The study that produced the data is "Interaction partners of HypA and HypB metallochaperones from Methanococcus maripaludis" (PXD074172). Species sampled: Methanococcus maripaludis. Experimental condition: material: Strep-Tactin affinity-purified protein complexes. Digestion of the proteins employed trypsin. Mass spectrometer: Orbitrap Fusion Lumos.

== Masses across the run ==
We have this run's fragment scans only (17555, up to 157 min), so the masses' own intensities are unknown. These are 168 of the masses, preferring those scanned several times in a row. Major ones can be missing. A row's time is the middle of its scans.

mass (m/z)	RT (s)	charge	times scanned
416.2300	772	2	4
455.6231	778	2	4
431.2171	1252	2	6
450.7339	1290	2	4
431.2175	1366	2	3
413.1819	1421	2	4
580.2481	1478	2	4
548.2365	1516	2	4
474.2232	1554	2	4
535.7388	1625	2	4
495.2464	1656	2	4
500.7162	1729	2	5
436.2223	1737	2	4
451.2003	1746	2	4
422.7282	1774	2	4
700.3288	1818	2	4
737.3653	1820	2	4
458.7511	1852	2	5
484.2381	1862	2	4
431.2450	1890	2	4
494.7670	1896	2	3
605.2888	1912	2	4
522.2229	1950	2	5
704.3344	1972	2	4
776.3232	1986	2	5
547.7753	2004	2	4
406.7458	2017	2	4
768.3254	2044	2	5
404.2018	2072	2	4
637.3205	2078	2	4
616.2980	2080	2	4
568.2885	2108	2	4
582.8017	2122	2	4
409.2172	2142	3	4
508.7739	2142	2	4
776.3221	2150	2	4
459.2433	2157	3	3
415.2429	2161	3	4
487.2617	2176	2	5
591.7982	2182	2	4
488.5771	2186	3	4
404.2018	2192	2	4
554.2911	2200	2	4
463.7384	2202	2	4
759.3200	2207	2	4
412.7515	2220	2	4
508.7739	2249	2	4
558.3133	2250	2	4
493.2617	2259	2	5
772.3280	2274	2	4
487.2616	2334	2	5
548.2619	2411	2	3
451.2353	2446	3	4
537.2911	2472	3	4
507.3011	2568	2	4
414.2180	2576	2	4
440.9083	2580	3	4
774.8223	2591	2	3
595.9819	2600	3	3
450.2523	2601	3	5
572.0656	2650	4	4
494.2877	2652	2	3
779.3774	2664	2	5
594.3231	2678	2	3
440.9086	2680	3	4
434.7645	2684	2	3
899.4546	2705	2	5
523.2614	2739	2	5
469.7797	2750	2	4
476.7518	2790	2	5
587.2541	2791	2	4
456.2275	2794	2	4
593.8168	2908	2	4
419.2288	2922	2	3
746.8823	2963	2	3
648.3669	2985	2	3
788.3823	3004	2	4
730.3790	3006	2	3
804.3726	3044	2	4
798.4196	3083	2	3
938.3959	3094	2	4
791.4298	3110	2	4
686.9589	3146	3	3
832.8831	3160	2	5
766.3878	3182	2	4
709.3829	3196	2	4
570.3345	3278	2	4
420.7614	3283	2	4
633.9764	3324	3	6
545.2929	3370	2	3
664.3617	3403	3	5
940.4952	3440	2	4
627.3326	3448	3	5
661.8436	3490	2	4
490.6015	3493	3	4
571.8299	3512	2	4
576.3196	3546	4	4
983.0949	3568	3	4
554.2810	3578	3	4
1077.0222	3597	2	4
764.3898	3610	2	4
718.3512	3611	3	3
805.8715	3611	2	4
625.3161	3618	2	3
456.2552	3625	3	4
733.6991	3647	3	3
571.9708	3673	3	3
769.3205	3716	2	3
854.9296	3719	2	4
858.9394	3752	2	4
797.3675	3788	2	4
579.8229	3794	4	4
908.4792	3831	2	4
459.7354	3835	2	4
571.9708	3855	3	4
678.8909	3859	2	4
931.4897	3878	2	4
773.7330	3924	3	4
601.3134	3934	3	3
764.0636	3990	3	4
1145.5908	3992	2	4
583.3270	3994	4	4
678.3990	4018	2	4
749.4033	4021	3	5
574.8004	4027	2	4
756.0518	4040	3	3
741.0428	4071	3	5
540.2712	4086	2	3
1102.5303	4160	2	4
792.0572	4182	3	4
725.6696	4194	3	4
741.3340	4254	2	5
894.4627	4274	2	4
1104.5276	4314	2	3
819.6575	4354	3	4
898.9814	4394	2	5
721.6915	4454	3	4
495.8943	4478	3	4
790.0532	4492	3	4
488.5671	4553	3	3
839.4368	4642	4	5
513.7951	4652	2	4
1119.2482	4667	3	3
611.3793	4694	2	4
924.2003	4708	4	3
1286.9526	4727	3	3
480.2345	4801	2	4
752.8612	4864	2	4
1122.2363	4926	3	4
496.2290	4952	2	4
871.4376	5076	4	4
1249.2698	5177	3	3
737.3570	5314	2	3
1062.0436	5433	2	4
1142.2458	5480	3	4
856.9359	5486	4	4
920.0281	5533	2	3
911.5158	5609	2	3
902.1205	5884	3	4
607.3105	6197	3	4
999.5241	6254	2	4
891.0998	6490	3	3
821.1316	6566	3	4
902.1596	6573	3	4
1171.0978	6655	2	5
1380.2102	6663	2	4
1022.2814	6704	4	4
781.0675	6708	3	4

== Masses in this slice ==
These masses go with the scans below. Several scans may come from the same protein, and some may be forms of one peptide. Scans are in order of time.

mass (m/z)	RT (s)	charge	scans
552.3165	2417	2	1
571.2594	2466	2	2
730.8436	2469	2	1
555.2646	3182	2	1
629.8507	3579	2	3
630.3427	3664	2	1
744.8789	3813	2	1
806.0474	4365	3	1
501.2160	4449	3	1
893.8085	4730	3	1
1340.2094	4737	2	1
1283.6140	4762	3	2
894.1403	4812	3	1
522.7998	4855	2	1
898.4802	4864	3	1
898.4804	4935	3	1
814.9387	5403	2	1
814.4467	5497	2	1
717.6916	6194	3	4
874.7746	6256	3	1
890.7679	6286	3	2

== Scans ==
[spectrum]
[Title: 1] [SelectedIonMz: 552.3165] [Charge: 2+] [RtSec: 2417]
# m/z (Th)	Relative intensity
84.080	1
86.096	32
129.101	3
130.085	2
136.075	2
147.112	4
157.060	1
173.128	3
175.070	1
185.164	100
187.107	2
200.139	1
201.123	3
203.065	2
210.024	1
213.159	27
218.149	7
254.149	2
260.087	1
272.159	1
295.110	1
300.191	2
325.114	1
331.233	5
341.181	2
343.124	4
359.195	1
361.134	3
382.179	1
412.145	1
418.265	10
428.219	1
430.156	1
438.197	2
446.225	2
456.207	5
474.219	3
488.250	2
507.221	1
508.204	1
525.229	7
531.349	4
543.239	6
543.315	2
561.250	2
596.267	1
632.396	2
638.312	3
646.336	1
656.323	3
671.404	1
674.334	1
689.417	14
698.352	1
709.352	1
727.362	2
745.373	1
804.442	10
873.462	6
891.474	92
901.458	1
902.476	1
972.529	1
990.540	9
Peak annotations:
* 147.112 = y1+
* 218.149 = y2+
* 331.233 = y3+
* 418.265 = y4+
* 531.349 = y5+
* 632.396 = y6+
* 689.417 = y7+
* 804.442 = y8+
* 891.474 = y9+
* 990.540 = y10+
* 213.159 = b2+
* 300.191 = b3+
* 129.101 = y1-H2O+
* 130.085 = y1-NH3+
* 200.139 = y2-H2O+
* 201.123 = y2-NH3+
* 671.404 = y7-H2O+
* 873.462 = y9-H2O+
* 972.529 = y10-H2O+
* 185.164 = a2+
* 543.315 = precursor-H2O++
* 175.070 = int SD-CO
* 187.107 = int VS
* 203.065 = int SD
* 254.149 = int GTL-H2O
* 260.087 = int SDG
* 272.159 = int GTL
* 361.134 = int SDGT
* 84.080 = immonium K-NH3
* 86.096 = immonium L/I
Top hit: LVSDGTLSIAK
Posterior probability: 0.99
Not ruled out: none found
Source protein: Archaeal Lon protease (HNP85_000895, A0A8T4GZQ2)

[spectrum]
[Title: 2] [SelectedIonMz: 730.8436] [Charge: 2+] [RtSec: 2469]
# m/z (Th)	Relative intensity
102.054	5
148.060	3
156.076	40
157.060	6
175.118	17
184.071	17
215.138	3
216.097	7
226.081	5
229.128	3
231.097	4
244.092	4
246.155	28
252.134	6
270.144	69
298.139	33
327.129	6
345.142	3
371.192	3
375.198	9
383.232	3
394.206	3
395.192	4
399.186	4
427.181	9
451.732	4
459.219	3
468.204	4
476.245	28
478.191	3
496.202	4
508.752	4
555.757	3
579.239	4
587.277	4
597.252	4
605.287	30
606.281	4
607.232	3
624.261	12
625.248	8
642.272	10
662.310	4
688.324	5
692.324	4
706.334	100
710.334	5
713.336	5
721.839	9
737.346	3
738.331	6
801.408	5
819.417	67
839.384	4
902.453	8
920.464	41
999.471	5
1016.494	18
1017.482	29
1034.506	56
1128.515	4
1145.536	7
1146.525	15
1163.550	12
Peak annotations:
* 175.118 = y1+
* 246.155 = y2+
* 375.198 = y3+
* 476.245 = y4+
* 605.287 = y5+
* 706.334 = y6+
* 819.417 = y7+
* 920.464 = y8+
* 1034.506 = y9+
* 1163.550 = y10+
* 298.139 = b3+
* 427.181 = b4+
* 642.272 = b6+
* 229.128 = y2-NH3+
* 459.219 = y4-NH3+
* 587.277 = y5-H2O+
* 688.324 = y6-H2O+
* 801.408 = y7-H2O+
* 902.453 = y8-H2O+
* 451.732 = y8-H2O++
* 1016.494 = y9-H2O+
* 1017.482 = y9-NH3+
* 508.752 = y9-H2O++
* 1145.536 = y10-H2O+
* 1146.525 = y10-NH3+
* 624.261 = b6-H2O+
* 625.248 = b6-NH3+
* 737.346 = b7-H2O+
* 738.331 = b7-NH3+
* 157.060 = a2+
* 270.144 = a3+
* 399.186 = a4+
* 721.839 = precursor-H2O++
* 215.138 = int TL
* 216.097 = int NT
* 226.081 = int EN-H2O
* 231.097 = int TE
* 244.092 = int EN
* 102.054 = immonium E
Top hit: D(-h2o)SLENTLTETEAR
Posterior probability: 0.45
Not ruled out: DS(-h2o)LENTLTETEAR, probability 0.40
The doubt is over which residue is modified.

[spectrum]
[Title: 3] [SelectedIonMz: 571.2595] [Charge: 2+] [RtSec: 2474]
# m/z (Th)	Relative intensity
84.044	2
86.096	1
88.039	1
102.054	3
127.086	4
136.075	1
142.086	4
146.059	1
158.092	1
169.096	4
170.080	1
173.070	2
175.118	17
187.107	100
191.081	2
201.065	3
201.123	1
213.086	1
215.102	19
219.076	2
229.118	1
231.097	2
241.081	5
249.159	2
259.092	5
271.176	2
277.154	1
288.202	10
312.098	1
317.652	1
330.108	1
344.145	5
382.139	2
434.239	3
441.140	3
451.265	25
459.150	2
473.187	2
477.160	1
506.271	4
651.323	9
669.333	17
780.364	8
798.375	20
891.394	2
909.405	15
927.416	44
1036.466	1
Peak annotations:
* 175.118 = y1+
* 288.202 = y2+
* 451.265 = y3+
* 669.333 = y4+
* 798.375 = y5+
* 927.416 = y6+
* 215.102 = b2+
* 344.145 = b3+
* 473.187 = b4+
* 158.092 = y1-NH3+
* 271.176 = y2-NH3+
* 434.239 = y3-NH3+
* 651.323 = y4-H2O+
* 780.364 = y5-H2O+
* 909.405 = y6-H2O+
* 88.039 = a1+
* 187.107 = a2+
* 201.123 = int VE-CO
* 229.118 = int VE
* 231.097 = int EE-CO
* 241.081 = int EE-H2O
* 249.159 = int YI-CO
* 259.092 = int EE
* 277.154 = int YI
* 382.139 = int W(diox)Y
* 459.150 = int EEW(diox)-H2O
* 477.160 = int EEW(diox)
* 84.044 = immonium E-H2O
* 86.096 = immonium L/I
* 102.054 = immonium E
* 136.075 = immonium Y
Top hit: DVEEW(diox)YIR
Posterior probability: 0.90
Not ruled out: none found

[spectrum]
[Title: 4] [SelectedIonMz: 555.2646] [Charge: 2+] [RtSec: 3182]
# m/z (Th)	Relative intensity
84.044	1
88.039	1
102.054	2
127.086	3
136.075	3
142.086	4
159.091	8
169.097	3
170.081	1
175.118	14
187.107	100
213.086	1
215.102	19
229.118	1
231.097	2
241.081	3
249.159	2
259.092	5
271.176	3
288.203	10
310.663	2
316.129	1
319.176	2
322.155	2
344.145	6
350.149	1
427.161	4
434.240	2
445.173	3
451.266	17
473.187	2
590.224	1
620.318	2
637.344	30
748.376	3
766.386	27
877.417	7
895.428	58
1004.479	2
Compared with scan 3, this peptide measures about 31.99 Da lighter. The peaks in common include scan 3's b2+, b3+, b4+, y1+, y2+ and y3+. Moved by the same mass: that scan's y4+ to 637.344, y5+ to 766.386, y6+ to 895.428.
Peak annotations:
* 175.118 = y1+
* 288.203 = y2+
* 451.266 = y3+
* 637.344 = y4+
* 319.176 = y4++
* 766.386 = y5+
* 895.428 = y6+
* 215.102 = b2+
* 344.145 = b3+
* 473.187 = b4+
* 271.176 = y2-NH3+
* 434.240 = y3-NH3+
* 620.318 = y4-NH3+
* 310.663 = y4-NH3++
* 748.376 = y5-H2O+
* 877.417 = y6-H2O+
* 88.039 = a1+
* 187.107 = a2+
* 229.118 = int VE
* 231.097 = int EE-CO
* 241.081 = int EE-H2O
* 259.092 = int EE
* 316.129 = int EW
* 322.155 = int WY-CO
* 350.149 = int WY
* 427.161 = int EEW-H2O
* 445.173 = int EEW
* 84.044 = immonium E-H2O
* 102.054 = immonium E
* 136.075 = immonium Y
* 159.091 = immonium W
Top hit: DVEEWYIR
Posterior probability: 0.99
Not ruled out: none found

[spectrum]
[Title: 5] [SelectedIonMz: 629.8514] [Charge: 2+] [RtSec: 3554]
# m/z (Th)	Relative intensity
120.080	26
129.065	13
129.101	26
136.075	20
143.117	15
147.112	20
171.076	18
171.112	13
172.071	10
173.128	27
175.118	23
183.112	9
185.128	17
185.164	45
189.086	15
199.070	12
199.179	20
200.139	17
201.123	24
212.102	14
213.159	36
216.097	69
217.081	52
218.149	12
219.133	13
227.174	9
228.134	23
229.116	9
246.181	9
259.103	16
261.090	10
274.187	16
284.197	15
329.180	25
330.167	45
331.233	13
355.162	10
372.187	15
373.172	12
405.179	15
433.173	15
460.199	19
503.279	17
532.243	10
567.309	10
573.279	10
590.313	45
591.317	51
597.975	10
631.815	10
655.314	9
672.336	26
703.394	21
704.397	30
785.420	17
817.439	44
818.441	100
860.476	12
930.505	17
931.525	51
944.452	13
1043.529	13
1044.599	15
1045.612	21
Peak annotations:
* 147.112 = y1+
* 218.149 = y2+
* 331.233 = y3+
* 503.279 = y5+
* 590.313 = y6+
* 703.394 = y7+
* 817.439 = y8+
* 216.097 = b2+
* 329.180 = b3+
* 129.101 = y1-H2O+
* 200.139 = y2-H2O+
* 201.123 = y2-NH3+
* 199.070 = b2-NH3+
* 372.187 = int NISG
* 373.172 = int ISGD
Top hit: TNLLNISGDLAK
Posterior probability: 0.99
Not ruled out: none found
Source protein: Archaeal Lon protease (HNP85_000895, A0A8T4GZQ2)

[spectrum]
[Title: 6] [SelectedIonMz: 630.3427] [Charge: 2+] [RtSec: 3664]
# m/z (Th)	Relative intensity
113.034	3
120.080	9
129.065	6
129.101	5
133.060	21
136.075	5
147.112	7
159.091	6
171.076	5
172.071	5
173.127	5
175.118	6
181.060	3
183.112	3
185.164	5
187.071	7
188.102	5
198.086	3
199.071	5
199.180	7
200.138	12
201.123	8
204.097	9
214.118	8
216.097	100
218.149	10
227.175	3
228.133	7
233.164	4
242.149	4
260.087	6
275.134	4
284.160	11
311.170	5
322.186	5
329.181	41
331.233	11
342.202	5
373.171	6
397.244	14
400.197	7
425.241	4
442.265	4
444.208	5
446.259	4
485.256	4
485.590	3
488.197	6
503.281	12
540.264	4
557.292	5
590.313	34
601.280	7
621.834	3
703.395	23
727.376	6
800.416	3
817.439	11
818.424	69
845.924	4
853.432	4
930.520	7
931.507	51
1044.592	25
Compared with scan 5, the neutral mass is about 0.98 Da heavier. Recurring here: scan 5's b2+, b3+, y1+, y2+, y3+, y5+, y6+ and y7+. Moved by the same mass: that scan's y8+ to 818.424.
Peak annotations:
* 147.112 = y1+
* 218.149 = y2+
* 331.233 = y3+
* 446.259 = y4+
* 503.281 = y5+
* 590.313 = y6+
* 703.395 = y7+
* 818.424 = y8+
* 931.507 = y9+
* 1044.592 = y10+
* 216.097 = b2+
* 329.181 = b3+
* 442.265 = b4+
* 557.292 = b5+
* 129.101 = y1-H2O+
* 200.138 = y2-H2O+
* 201.123 = y2-NH3+
* 800.416 = y8-H2O+
* 198.086 = b2-H2O+
* 199.071 = b2-NH3+
* 311.170 = b3-H2O+
* 425.241 = b4-NH3+
* 540.264 = b5-NH3+
* 188.102 = a2+
* 621.834 = precursor-NH3++
* 199.180 = int LL-CO
* 227.175 = int LL
* 228.133 = int NL
* 260.087 = int SGD
* 342.202 = int LLN(deam)
* 373.171 = int N(deam)ISG
Top hit: TNLLN(deam)ISGDLAK
Posterior probability: 0.99
Not ruled out: none found
Source protein: Archaeal Lon protease (HNP85_000895, A0A8T4GZQ2)

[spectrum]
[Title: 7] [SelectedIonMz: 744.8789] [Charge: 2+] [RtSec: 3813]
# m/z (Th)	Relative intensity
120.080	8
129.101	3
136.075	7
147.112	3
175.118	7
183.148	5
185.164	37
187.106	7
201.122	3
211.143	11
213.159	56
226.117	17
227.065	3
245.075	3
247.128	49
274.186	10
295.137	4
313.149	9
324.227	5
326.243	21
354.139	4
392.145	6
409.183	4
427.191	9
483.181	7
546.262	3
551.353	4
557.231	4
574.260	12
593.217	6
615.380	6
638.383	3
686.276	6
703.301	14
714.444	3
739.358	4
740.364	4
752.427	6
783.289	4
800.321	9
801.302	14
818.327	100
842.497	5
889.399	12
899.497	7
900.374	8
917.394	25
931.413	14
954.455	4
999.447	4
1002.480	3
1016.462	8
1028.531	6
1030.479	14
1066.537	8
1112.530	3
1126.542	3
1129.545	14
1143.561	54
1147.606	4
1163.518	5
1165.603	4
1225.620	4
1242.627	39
Peak annotations:
* 247.128 = y2+
* 1163.518 = y10+
* 213.159 = b2+
* 326.243 = b3+
* 551.353 = b5+
* 638.383 = b6+
* 752.427 = b7+
* 899.497 = b8+
* 1028.531 = b9+
* 1143.561 = b10+
* 1242.627 = b11+
* 1126.542 = b10-NH3+
* 185.164 = a2+
* 183.148 = int IP-CO
* 211.143 = int IP
* 226.117 = int PQ
* 227.065 = int ED-H2O
* 245.075 = int ED
* 295.137 = int PQS-H2O
* 313.149 = int PQS
* 324.227 = int IIP
* 392.145 = int FED
* 427.191 = int PQSN
* 574.260 = int PQSNF
* 703.301 = int PQSNFE
* 120.080 = immonium F
Top hit: VIIPQSNFEDVID
Posterior probability: 0.99
Not ruled out: none found
Source protein: Archaeal Lon protease (HNP85_000895, A0A8T4GZQ2)

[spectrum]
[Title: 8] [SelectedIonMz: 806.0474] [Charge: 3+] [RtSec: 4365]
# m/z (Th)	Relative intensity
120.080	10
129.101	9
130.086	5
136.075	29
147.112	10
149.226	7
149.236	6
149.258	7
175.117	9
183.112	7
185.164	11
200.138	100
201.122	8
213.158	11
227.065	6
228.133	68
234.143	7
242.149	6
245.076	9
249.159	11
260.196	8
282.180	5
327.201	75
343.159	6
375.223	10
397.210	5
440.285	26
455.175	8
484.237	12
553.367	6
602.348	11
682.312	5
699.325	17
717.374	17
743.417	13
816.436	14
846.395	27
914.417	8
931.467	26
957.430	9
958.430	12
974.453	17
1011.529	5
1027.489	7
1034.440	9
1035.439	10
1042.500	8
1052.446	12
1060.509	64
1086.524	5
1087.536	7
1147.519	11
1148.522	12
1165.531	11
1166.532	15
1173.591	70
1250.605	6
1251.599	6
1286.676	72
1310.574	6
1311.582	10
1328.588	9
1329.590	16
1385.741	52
Peak annotations:
* 147.112 = y1+
* 234.143 = y2+
* 397.210 = y3+
* 484.237 = y4+
* 699.325 = y6+
* 846.395 = y7+
* 974.453 = y8+
* 1087.536 = y9+
* 1250.605 = y10+
* 245.076 = b2+
* 1052.446 = b9+
* 1165.531 = b10+
* 1328.588 = b11+
* 129.101 = y1-H2O+
* 130.086 = y1-NH3+
* 957.430 = y8-NH3+
* 227.065 = b2-H2O+
* 455.175 = b4-H2O+
* 1034.440 = b9-H2O+
* 1147.519 = b10-H2O+
* 1310.574 = b11-H2O+
* 120.080 = immonium F
* 136.075 = immonium Y
* 958.430 = y8-NH3+ isotope
* 1035.439 = b9-H2O+ isotope
* 1148.522 = b10-H2O+ isotope
* 1166.532 = b10+ isotope
* 1251.599 = y10+ isotope
* 1311.582 = b11-H2O+ isotope
* 1329.590 = b11+ isotope
Top hit: EDLDLAEHEIYIQFSQSYSK with an M+1 precursor
Posterior probability: 0.99
Not ruled out: none found
Source protein: Archaeal Lon protease (HNP85_000895, A0A8T4GZQ2)

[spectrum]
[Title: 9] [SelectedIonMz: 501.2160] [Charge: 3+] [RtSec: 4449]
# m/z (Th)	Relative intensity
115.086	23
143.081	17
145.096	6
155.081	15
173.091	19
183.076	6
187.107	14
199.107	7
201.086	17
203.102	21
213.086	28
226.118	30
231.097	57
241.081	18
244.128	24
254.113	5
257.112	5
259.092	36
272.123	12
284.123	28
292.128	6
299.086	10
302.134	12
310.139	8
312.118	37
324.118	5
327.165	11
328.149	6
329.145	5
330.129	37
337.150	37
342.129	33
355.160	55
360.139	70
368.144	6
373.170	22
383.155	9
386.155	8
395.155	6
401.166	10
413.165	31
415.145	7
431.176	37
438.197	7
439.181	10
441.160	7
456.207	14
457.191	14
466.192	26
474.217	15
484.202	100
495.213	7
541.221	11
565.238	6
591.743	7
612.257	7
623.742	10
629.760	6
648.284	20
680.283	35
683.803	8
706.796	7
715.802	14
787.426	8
Peak annotations: no assignments
Top hit: unassigned

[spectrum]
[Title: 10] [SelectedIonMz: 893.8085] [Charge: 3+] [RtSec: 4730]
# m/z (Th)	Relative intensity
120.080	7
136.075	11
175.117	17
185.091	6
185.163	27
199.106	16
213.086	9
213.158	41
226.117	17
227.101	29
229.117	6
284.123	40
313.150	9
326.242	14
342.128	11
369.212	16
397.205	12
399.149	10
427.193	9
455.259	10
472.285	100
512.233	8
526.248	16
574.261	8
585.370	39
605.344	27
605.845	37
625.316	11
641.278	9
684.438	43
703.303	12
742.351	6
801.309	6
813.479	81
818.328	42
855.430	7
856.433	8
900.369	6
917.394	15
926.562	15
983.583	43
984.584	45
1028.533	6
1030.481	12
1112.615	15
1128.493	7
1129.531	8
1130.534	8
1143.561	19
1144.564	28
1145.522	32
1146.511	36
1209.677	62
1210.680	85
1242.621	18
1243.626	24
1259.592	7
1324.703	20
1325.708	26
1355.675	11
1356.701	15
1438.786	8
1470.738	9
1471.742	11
Against scan 7, this peptide measures about 1190.66 Da heavier. Recurring here: that scan's b2+, b3+, b9+, b10+ and b11+.
Peak annotations:
* 175.117 = y1+
* 472.285 = y4+
* 585.370 = y5+
* 684.438 = y6+
* 813.479 = y7+
* 926.562 = y8+
* 983.583 = y9+
* 1112.615 = y10+
* 1209.677 = y11+
* 605.344 = y11++
* 1324.703 = y12+
* 213.158 = b2+
* 326.242 = b3+
* 1028.533 = b9+
* 1143.561 = b10+
* 1242.621 = b11+
* 1470.738 = b13+
* 455.259 = y4-NH3+
* 185.163 = a2+
* 185.091 = int DP-CO
* 199.106 = int PE-CO
* 213.086 = int DP
* 226.117 = int PQ
* 227.101 = int PE
* 229.117 = int ID
* 284.123 = int PEG
* 313.150 = int PQS
* 342.128 = int DPE
* 397.205 = int PEGI
* 399.149 = int DPEG
* 427.193 = int PQSN
* 526.248 = int PEGIE
* 574.261 = int PQSNF
* 625.316 = int PEGIEV
* 703.303 = int PQSNFE
* 120.080 = immonium F
* 605.845 = y11++ isotope
* 984.584 = y9+ isotope
* 1210.680 = y11+ isotope
* 1243.626 = b11+ isotope
* 1325.708 = y12+ isotope
* 1471.742 = b13+ isotope
Top hit: VIIPQSNFEDVIDPEGIEVIPVTR
Posterior probability: 0.99
Not ruled out: none found
Source protein: Archaeal Lon protease (HNP85_000895, A0A8T4GZQ2)

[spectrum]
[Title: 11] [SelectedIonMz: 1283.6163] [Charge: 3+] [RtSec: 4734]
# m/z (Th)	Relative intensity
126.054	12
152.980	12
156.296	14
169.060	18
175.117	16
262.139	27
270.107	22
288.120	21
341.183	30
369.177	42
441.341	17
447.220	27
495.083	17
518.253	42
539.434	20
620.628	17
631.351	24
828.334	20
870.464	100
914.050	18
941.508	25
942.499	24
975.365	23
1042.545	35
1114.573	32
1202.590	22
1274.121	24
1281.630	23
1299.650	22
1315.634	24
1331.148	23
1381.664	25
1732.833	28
Peak annotations: no assignments
Top hit: unknown

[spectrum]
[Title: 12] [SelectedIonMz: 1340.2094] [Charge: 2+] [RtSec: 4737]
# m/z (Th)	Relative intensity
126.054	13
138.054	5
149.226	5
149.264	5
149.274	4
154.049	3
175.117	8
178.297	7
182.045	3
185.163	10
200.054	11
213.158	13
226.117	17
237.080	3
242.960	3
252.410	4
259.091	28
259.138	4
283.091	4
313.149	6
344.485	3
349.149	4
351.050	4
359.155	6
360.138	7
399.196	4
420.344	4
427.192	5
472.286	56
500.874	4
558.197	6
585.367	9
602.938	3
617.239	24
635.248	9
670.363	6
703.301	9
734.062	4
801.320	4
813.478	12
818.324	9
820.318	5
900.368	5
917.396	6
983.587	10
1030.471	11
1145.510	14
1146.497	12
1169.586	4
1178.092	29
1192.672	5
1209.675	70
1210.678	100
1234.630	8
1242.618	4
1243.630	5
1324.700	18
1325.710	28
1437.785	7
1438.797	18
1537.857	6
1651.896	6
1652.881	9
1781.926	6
The same neutral mass as scan 10, at another charge and at about the same time. Shared peaks include that scan's b11+, y1+, y4+, y5+, y7+, y9+, y11+ and y12+.
Peak annotations:
* 175.117 = y1+
* 472.286 = y4+
* 585.367 = y5+
* 813.478 = y7+
* 983.587 = y9+
* 1209.675 = y11+
* 1324.700 = y12+
* 1437.785 = y13+
* 213.158 = b2+
* 1242.618 = b11+
* 259.138 = y2-NH3+
* 185.163 = a2+
* 313.149 = int PQS
* 349.149 = int SNF
* 427.192 = int PQSN
* 703.301 = int PQSNFE
* 1210.678 = y11+ isotope
* 1243.630 = b11+ isotope
* 1325.710 = y12+ isotope
Top hit: VIIPQSNFEDVIDPEGIEVIPVTR
Posterior probability: 0.90
Not ruled out: none found
Source protein: Archaeal Lon protease (HNP85_000895, A0A8T4GZQ2)

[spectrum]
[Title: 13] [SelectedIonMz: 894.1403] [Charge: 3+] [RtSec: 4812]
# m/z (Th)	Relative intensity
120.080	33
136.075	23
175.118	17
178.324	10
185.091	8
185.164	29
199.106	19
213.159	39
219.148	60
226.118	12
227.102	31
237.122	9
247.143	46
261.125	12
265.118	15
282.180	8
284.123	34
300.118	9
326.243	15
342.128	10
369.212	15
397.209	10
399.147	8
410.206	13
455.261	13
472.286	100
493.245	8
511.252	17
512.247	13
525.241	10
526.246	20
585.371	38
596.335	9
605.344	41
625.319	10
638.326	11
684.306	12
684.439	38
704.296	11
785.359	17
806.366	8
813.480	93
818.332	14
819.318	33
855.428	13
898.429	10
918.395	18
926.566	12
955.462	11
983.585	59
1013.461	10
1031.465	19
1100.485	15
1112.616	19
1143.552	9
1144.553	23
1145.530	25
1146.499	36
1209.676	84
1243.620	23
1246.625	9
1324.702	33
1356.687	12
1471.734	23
Peak annotations:
* 175.118 = y1+
* 472.286 = y4+
* 585.371 = y5+
* 684.439 = y6+
* 813.480 = y7+
* 926.566 = y8+
* 983.585 = y9+
* 1112.616 = y10+
* 1209.676 = y11+
* 605.344 = y11++
* 1324.702 = y12+
* 213.159 = b2+
* 326.243 = b3+
* 1144.553 = b10+
* 1243.620 = b11+
* 1356.687 = b12+
* 1471.734 = b13+
* 455.261 = y4-NH3+
* 596.335 = y11-H2O++
* 185.164 = a2+
* 199.106 = int PE-CO
* 226.118 = int PQ
* 227.102 = int PE
* 284.123 = int PEG
* 342.128 = int DPE
* 397.209 = int PEGI
* 399.147 = int DPEG
* 526.246 = int PEGIE
* 625.319 = int PEGIEV
* 120.080 = immonium F
Top hit: VIIPQSN(deam)FEDVIDPEGIEVIPVTR
Posterior probability: 0.45
Not ruled out: VIIPQ(deam)SNFEDVIDPEGIEVIPVTR, probability 0.40; VIIPQSNFEDVIDPEGIEVIPVTR with an M+1 precursor, probability 0.05
Source protein: Archaeal Lon protease (HNP85_000895, A0A8T4GZQ2)

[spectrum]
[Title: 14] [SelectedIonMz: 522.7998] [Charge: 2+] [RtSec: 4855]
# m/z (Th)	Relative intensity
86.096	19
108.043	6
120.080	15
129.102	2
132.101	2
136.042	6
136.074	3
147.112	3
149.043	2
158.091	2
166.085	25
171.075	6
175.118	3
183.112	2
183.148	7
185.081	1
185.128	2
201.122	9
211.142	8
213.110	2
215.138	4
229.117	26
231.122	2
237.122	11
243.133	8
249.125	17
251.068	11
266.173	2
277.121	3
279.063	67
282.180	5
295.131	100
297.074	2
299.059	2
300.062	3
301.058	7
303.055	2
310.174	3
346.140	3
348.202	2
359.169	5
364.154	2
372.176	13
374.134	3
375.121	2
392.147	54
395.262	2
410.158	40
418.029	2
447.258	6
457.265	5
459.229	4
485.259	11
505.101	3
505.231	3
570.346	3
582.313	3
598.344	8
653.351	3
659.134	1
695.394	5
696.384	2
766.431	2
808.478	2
Peak annotations:
* 166.085 = y1+
* 237.122 = y2+
* 447.258 = y4+
* 243.133 = b2+
* 372.176 = b3+
* 485.259 = b4+
* 598.344 = b5+
* 695.394 = b6+
* 808.478 = b7+
* 215.138 = a2+
* 457.265 = a4+
* 570.346 = a5+
* 282.180 = int PLA
* 395.262 = int IPLA
* 86.096 = immonium L/I
* 120.080 = immonium F
Top hit: LEEIIPLAF
Posterior probability: 0.99
Not ruled out: none found
Source protein: Archaeal Lon protease (HNP85_000895, A0A8T4GZQ2)

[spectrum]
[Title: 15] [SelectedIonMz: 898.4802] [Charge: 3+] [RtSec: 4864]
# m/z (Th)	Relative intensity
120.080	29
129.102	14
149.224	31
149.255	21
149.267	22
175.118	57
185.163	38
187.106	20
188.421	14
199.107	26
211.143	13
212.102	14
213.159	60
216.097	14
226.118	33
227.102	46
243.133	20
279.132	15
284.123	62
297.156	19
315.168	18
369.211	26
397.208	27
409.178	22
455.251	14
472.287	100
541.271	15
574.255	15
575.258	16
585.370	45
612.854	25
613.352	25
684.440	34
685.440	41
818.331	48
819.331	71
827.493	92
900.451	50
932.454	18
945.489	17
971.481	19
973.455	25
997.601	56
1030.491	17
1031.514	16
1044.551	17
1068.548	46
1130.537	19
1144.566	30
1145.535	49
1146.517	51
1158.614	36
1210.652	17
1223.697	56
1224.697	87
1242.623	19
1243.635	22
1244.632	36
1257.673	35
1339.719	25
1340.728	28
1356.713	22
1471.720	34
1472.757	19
Peak annotations:
* 175.118 = y1+
* 472.287 = y4+
* 585.370 = y5+
* 684.440 = y6+
* 827.493 = y7+
* 997.601 = y9+
* 1223.697 = y11+
* 213.159 = b2+
* 1242.623 = b11+
* 185.163 = a2+
* 284.123 = int PEG
* 397.208 = int PEGI
* 120.080 = immonium F
* 1243.635 = b11+ isotope
Top hit: VIIPQSNFEDVIDPEGIE(me)VIPVTR
Posterior probability: 0.40
Not ruled out: none found
Source protein: Archaeal Lon protease (HNP85_000895, A0A8T4GZQ2), if the peptide is right

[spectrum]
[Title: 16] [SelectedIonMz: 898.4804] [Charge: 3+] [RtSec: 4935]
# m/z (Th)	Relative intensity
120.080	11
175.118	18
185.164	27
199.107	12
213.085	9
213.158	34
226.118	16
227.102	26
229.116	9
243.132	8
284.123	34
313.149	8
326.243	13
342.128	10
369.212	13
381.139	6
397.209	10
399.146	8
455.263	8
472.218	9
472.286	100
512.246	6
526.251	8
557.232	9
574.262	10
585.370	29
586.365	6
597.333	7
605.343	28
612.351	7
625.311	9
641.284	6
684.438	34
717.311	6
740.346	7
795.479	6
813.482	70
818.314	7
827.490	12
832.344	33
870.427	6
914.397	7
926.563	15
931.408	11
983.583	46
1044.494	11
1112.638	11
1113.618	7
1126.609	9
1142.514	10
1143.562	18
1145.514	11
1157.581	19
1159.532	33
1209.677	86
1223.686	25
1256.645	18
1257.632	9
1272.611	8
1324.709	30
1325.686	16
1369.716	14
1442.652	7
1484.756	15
Compared with scan 12, this peptide measures about 14.02 Da heavier. Shared peaks include that scan's b2+, y1+, y4+, y5+, y7+, y9+, y11+ and y12+. Shifted by that mass: that scan's b11+ to 1256.645.
Peak annotations:
* 175.118 = y1+
* 472.286 = y4+
* 585.370 = y5+
* 684.438 = y6+
* 813.482 = y7+
* 926.563 = y8+
* 983.583 = y9+
* 1112.638 = y10+
* 1209.677 = y11+
* 605.343 = y11++
* 1324.709 = y12+
* 213.158 = b2+
* 326.243 = b3+
* 1157.581 = b10+
* 1256.645 = b11+
* 1484.756 = b13+
* 455.263 = y4-NH3+
* 185.164 = a2+
* 199.107 = int PE-CO
* 213.085 = int DP
* 226.118 = int PQ
* 227.102 = int PE
* 229.116 = int ID
* 243.132 = int IE
* 284.123 = int PEG
* 313.149 = int PQS
* 342.128 = int DPE
* 397.209 = int PEGI
* 399.146 = int DPEG
* 526.251 = int PEGIE
* 574.262 = int PQSNF
* 120.080 = immonium F
Top hit: VIIPQSNFE(me)DVIDPEGIEVIPVTR
Posterior probability: 0.60
Not ruled out: VIIPQSNFED(me)VIDPEGIEVIPVTR, probability 0.20
The doubt is over which residue is modified.
Source protein: Archaeal Lon protease (HNP85_000895, A0A8T4GZQ2), if the peptide is right

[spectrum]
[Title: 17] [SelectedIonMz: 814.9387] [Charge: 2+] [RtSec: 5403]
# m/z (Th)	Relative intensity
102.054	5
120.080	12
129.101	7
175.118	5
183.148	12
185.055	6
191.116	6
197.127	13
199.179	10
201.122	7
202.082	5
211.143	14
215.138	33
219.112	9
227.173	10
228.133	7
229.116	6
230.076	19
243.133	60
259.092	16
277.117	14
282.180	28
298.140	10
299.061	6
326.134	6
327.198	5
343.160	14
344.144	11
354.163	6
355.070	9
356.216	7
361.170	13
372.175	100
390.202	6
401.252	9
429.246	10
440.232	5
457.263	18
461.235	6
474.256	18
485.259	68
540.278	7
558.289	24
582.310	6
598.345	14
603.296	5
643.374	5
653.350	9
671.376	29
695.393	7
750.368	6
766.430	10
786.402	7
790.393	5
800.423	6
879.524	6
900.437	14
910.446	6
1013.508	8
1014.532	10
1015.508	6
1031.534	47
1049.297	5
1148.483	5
Relative to scan 14, this peptide measures about 584.28 Da heavier. Shared peaks include that scan's b2+, b3+, b4+, b5+ and b6+. Shifted by that mass: scan 14's y1+ to 750.368 (y6+ here), y4+ to 1031.534 (y9+ here).
Peak annotations:
* 361.170 = y3+
* 474.256 = y4+
* 603.296 = y5+
* 750.368 = y6+
* 1031.534 = y9+
* 243.133 = b2+
* 372.175 = b3+
* 485.259 = b4+
* 598.345 = b5+
* 695.393 = b6+
* 879.524 = b8+
* 228.133 = y2-H2O+
* 229.116 = y2-NH3+
* 343.160 = y3-H2O+
* 344.144 = y3-NH3+
* 354.163 = b3-H2O+
* 215.138 = a2+
* 457.263 = a4+
* 183.148 = int IP-CO
* 191.116 = int AF-CO
* 199.179 = int II-CO
* 202.082 = int N(deam)N-CO
* 211.143 = int IP
* 219.112 = int AF
* 227.173 = int II
* 230.076 = int N(deam)N
* 259.092 = int EE
* 277.117 = int FE
* 282.180 = int PLA
* 356.216 = int EII
* 390.202 = int FEL
* 429.246 = int PLAF
* 461.235 = int LAFE
* 558.289 = int PLAFE
* 671.376 = int PLAFEL
* 102.054 = immonium E
* 120.080 = immonium F
Top hit: LEEIIPLAFELN(deam)NL
Posterior probability: 0.80
Not ruled out: LEEIIPLAFELNN(deam)L, probability 0.20
The doubt is over which residue is modified.
Source protein: Archaeal Lon protease (HNP85_000895, A0A8T4GZQ2)

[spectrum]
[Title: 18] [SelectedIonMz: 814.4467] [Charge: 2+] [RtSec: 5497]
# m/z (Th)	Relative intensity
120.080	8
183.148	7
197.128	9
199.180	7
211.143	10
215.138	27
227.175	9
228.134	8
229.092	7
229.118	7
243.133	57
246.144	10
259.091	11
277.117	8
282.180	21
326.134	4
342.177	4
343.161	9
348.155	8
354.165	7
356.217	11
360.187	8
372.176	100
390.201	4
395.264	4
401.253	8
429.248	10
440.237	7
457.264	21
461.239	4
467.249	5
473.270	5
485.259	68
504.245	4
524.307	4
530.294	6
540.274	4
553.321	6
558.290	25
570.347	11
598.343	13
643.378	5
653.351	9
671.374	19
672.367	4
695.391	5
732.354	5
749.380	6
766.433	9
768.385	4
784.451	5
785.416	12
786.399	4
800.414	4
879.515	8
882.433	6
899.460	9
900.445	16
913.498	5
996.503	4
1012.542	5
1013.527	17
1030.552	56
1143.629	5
Against scan 14, this peptide measures about 583.29 Da heavier. The peaks in common include that scan's b2+, b3+, b4+, b5+ and b6+. Shifted by that mass: that scan's y1+ to 749.380 (y6+ here), y4+ to 1030.552 (y9+ here).
Peak annotations:
* 246.144 = y2+
* 360.187 = y3+
* 473.270 = y4+
* 749.380 = y6+
* 1030.552 = y9+
* 1143.629 = y10+
* 243.133 = b2+
* 372.176 = b3+
* 485.259 = b4+
* 598.343 = b5+
* 695.391 = b6+
* 879.515 = b8+
* 228.134 = y2-H2O+
* 229.118 = y2-NH3+
* 342.177 = y3-H2O+
* 343.161 = y3-NH3+
* 732.354 = y6-NH3+
* 1012.542 = y9-H2O+
* 1013.527 = y9-NH3+
* 354.165 = b3-H2O+
* 467.249 = b4-H2O+
* 215.138 = a2+
* 457.264 = a4+
* 570.347 = a5+
* 183.148 = int IP-CO
* 199.180 = int II-CO
* 211.143 = int IP
* 227.175 = int II
* 229.092 = int NN
* 259.091 = int EE
* 277.117 = int FE
* 282.180 = int PLA
* 348.155 = int AFE
* 356.217 = int EII
* 390.201 = int FEL
* 395.264 = int IPLA
* 429.248 = int PLAF
* 461.239 = int LAFE
* 504.245 = int FELN
* 558.290 = int PLAFE
* 671.374 = int PLAFEL
* 120.080 = immonium F
Top hit: LEEIIPLAFELNNL
Posterior probability: 0.99
Not ruled out: none found
Source protein: Archaeal Lon protease (HNP85_000895, A0A8T4GZQ2)

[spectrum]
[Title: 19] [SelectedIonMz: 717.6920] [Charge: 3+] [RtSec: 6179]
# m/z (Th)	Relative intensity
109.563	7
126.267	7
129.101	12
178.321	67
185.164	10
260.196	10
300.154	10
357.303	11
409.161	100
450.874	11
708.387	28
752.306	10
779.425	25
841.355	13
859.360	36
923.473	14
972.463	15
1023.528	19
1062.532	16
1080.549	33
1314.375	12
Peak annotations: no assignments
Top hit: unidentified

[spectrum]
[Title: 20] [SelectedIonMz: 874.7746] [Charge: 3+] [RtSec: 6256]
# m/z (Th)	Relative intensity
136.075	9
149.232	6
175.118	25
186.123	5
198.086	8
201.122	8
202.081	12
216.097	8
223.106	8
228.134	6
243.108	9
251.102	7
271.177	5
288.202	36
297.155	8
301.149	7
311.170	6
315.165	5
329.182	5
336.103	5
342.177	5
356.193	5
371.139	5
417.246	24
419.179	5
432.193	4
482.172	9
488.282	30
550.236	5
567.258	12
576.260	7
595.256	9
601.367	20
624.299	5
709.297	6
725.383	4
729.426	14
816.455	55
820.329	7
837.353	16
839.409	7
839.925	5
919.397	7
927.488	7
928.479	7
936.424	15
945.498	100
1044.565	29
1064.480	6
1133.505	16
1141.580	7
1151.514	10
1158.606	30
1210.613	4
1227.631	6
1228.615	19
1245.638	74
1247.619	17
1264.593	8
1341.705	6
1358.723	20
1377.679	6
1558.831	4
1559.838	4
Peak annotations:
* 175.118 = y1+
* 288.202 = y2+
* 417.246 = y3+
* 488.282 = y4+
* 601.367 = y5+
* 729.426 = y6+
* 816.455 = y7+
* 945.498 = y8+
* 1044.565 = y9+
* 1158.606 = y10+
* 1245.638 = y11+
* 1358.723 = y12+
* 1558.831 = y14+
* 251.102 = b2+
* 482.172 = b4+
* 595.256 = b5+
* 709.297 = b6+
* 837.353 = b7+
* 936.424 = b8+
* 1064.480 = b9+
* 1151.514 = b10+
* 1264.593 = b11+
* 1377.679 = b12+
* 271.177 = y2-NH3+
* 927.488 = y8-H2O+
* 928.479 = y8-NH3+
* 1141.580 = y10-NH3+
* 1227.631 = y11-H2O+
* 1228.615 = y11-NH3+
* 1341.705 = y12-NH3+
* 336.103 = b3-H2O+
* 820.329 = b7-NH3+
* 919.397 = b8-NH3+
* 1133.505 = b10-H2O+
* 223.106 = a2+
* 567.258 = a5+
* 198.086 = int QS-H2O
* 201.122 = int SL
* 202.081 = int SN
* 216.097 = int QS
* 228.134 = int LN
* 243.108 = int NQ
* 297.155 = int VQS-H2O
* 301.149 = int SNV
* 311.170 = int QSL-H2O
* 315.165 = int VQS
* 329.182 = int QSL
* 342.177 = int NQV
* 356.193 = int QLN
* 432.193 = int SCQL
* 136.075 = immonium Y
* 1559.838 = y14+ isotope
Top hit: YSCQLNQVQSLISNVESQLAEIR
Posterior probability: 0.99
Not ruled out: none found

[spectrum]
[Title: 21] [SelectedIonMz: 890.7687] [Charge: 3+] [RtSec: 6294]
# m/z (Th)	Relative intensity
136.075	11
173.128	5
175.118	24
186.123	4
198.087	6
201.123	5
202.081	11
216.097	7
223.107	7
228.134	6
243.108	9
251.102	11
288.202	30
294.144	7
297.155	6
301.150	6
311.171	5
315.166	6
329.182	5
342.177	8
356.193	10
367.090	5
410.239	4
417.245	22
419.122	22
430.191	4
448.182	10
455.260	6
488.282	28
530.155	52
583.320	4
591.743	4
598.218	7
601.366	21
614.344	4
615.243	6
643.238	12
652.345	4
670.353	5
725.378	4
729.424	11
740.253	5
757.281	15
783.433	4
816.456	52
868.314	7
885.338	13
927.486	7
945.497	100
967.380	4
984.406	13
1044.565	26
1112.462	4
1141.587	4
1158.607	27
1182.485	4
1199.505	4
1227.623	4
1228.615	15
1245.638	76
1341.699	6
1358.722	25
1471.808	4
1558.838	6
Against scan 20, this peptide measures about 47.98 Da heavier. Recurring here: scan 20's y6+, y7+, y8+, y9+, y10+, y11+, y12+ and y14+. Shifted by that mass: scan 20's b4+ to 530.155, b5+ to 643.238, b6+ to 757.281, b7+ to 885.338, b8+ to 984.406.
Peak annotations:
* 175.118 = y1+
* 288.202 = y2+
* 417.245 = y3+
* 488.282 = y4+
* 601.366 = y5+
* 729.424 = y6+
* 816.456 = y7+
* 945.497 = y8+
* 1044.565 = y9+
* 1158.607 = y10+
* 1245.638 = y11+
* 1358.722 = y12+
* 1471.808 = y13+
* 1558.838 = y14+
* 251.102 = b2+
* 530.155 = b4+
* 643.238 = b5+
* 757.281 = b6+
* 885.338 = b7+
* 984.406 = b8+
* 1112.462 = b9+
* 1199.505 = b10+
* 927.486 = y8-H2O+
* 1141.587 = y10-NH3+
* 1227.623 = y11-H2O+
* 1228.615 = y11-NH3+
* 1341.699 = y12-NH3+
* 740.253 = b6-NH3+
* 868.314 = b7-NH3+
* 967.380 = b8-NH3+
* 223.107 = a2+
* 615.243 = a5+
* 173.128 = int SL-CO
* 198.087 = int QS-H2O
* 201.123 = int SL
* 202.081 = int SN
* 216.097 = int QS
* 228.134 = int LN
* 243.108 = int NQ
* 297.155 = int VQS-H2O
* 301.150 = int SNV
* 311.171 = int QSL-H2O
* 315.166 = int VQS
* 329.182 = int QSL
* 342.177 = int NQV
* 356.193 = int QLN
* 367.090 = int SC(triox)Q
* 430.191 = int SNVE
* 455.260 = int LNQV
* 136.075 = immonium Y
Top hit: YSC(triox)QLNQVQSLISNVESQLAEIR
Posterior probability: 0.85
Not ruled out: none found

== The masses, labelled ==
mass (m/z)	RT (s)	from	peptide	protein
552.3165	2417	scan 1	LVSDGTLSIAK	Archaeal Lon protease (A0A8T4GZQ2)
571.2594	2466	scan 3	DVEEW(diox)YIR	-
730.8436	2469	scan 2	D(-h2o)SLENTLTETEAR (site uncertain)	-
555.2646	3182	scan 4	DVEEWYIR	-
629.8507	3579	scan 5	TNLLNISGDLAK	Archaeal Lon protease (A0A8T4GZQ2)
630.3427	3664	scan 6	TNLLN(deam)ISGDLAK	Archaeal Lon protease (A0A8T4GZQ2)
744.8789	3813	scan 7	VIIPQSNFEDVID	Archaeal Lon protease (A0A8T4GZQ2)
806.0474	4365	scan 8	EDLDLAEHEIYIQFSQSYSK with an M+1 precursor	Archaeal Lon protease (A0A8T4GZQ2)
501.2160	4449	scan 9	not assigned	-
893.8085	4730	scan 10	VIIPQSNFEDVIDPEGIEVIPVTR	Archaeal Lon protease (A0A8T4GZQ2)
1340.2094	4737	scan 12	VIIPQSNFEDVIDPEGIEVIPVTR	Archaeal Lon protease (A0A8T4GZQ2)
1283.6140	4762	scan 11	not assigned	-
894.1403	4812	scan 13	VIIPQSN(deam)FEDVIDPEGIEVIPVTR (modification uncertain)	Archaeal Lon protease (A0A8T4GZQ2)
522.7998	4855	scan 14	LEEIIPLAF	Archaeal Lon protease (A0A8T4GZQ2)
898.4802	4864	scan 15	VIIPQSNFEDVIDPEGIE(me)VIPVTR (only a guess)	Archaeal Lon protease (A0A8T4GZQ2), if the peptide is right
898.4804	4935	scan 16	VIIPQSNFE(me)DVIDPEGIEVIPVTR (uncertain)	Archaeal Lon protease (A0A8T4GZQ2), if the peptide is right
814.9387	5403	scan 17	LEEIIPLAFELN(deam)NL (site uncertain)	Archaeal Lon protease (A0A8T4GZQ2)
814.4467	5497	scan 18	LEEIIPLAFELNNL	Archaeal Lon protease (A0A8T4GZQ2)
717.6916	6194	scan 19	not assigned	-
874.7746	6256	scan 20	YSCQLNQVQSLISNVESQLAEIR	-
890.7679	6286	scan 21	YSC(triox)QLNQVQSLISNVESQLAEIR	-

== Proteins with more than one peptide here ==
- Scans 1, 5, 6, 7, 8, 10, 12, 13, 14, 17 and 18: 7 peptides of Archaeal Lon protease (HNP85_000895, A0A8T4GZQ2). These scans cover residues 534-545, 558-568, 576-595 and 655-692 of its 692 residues. Scans 15 and 16 may belong here too.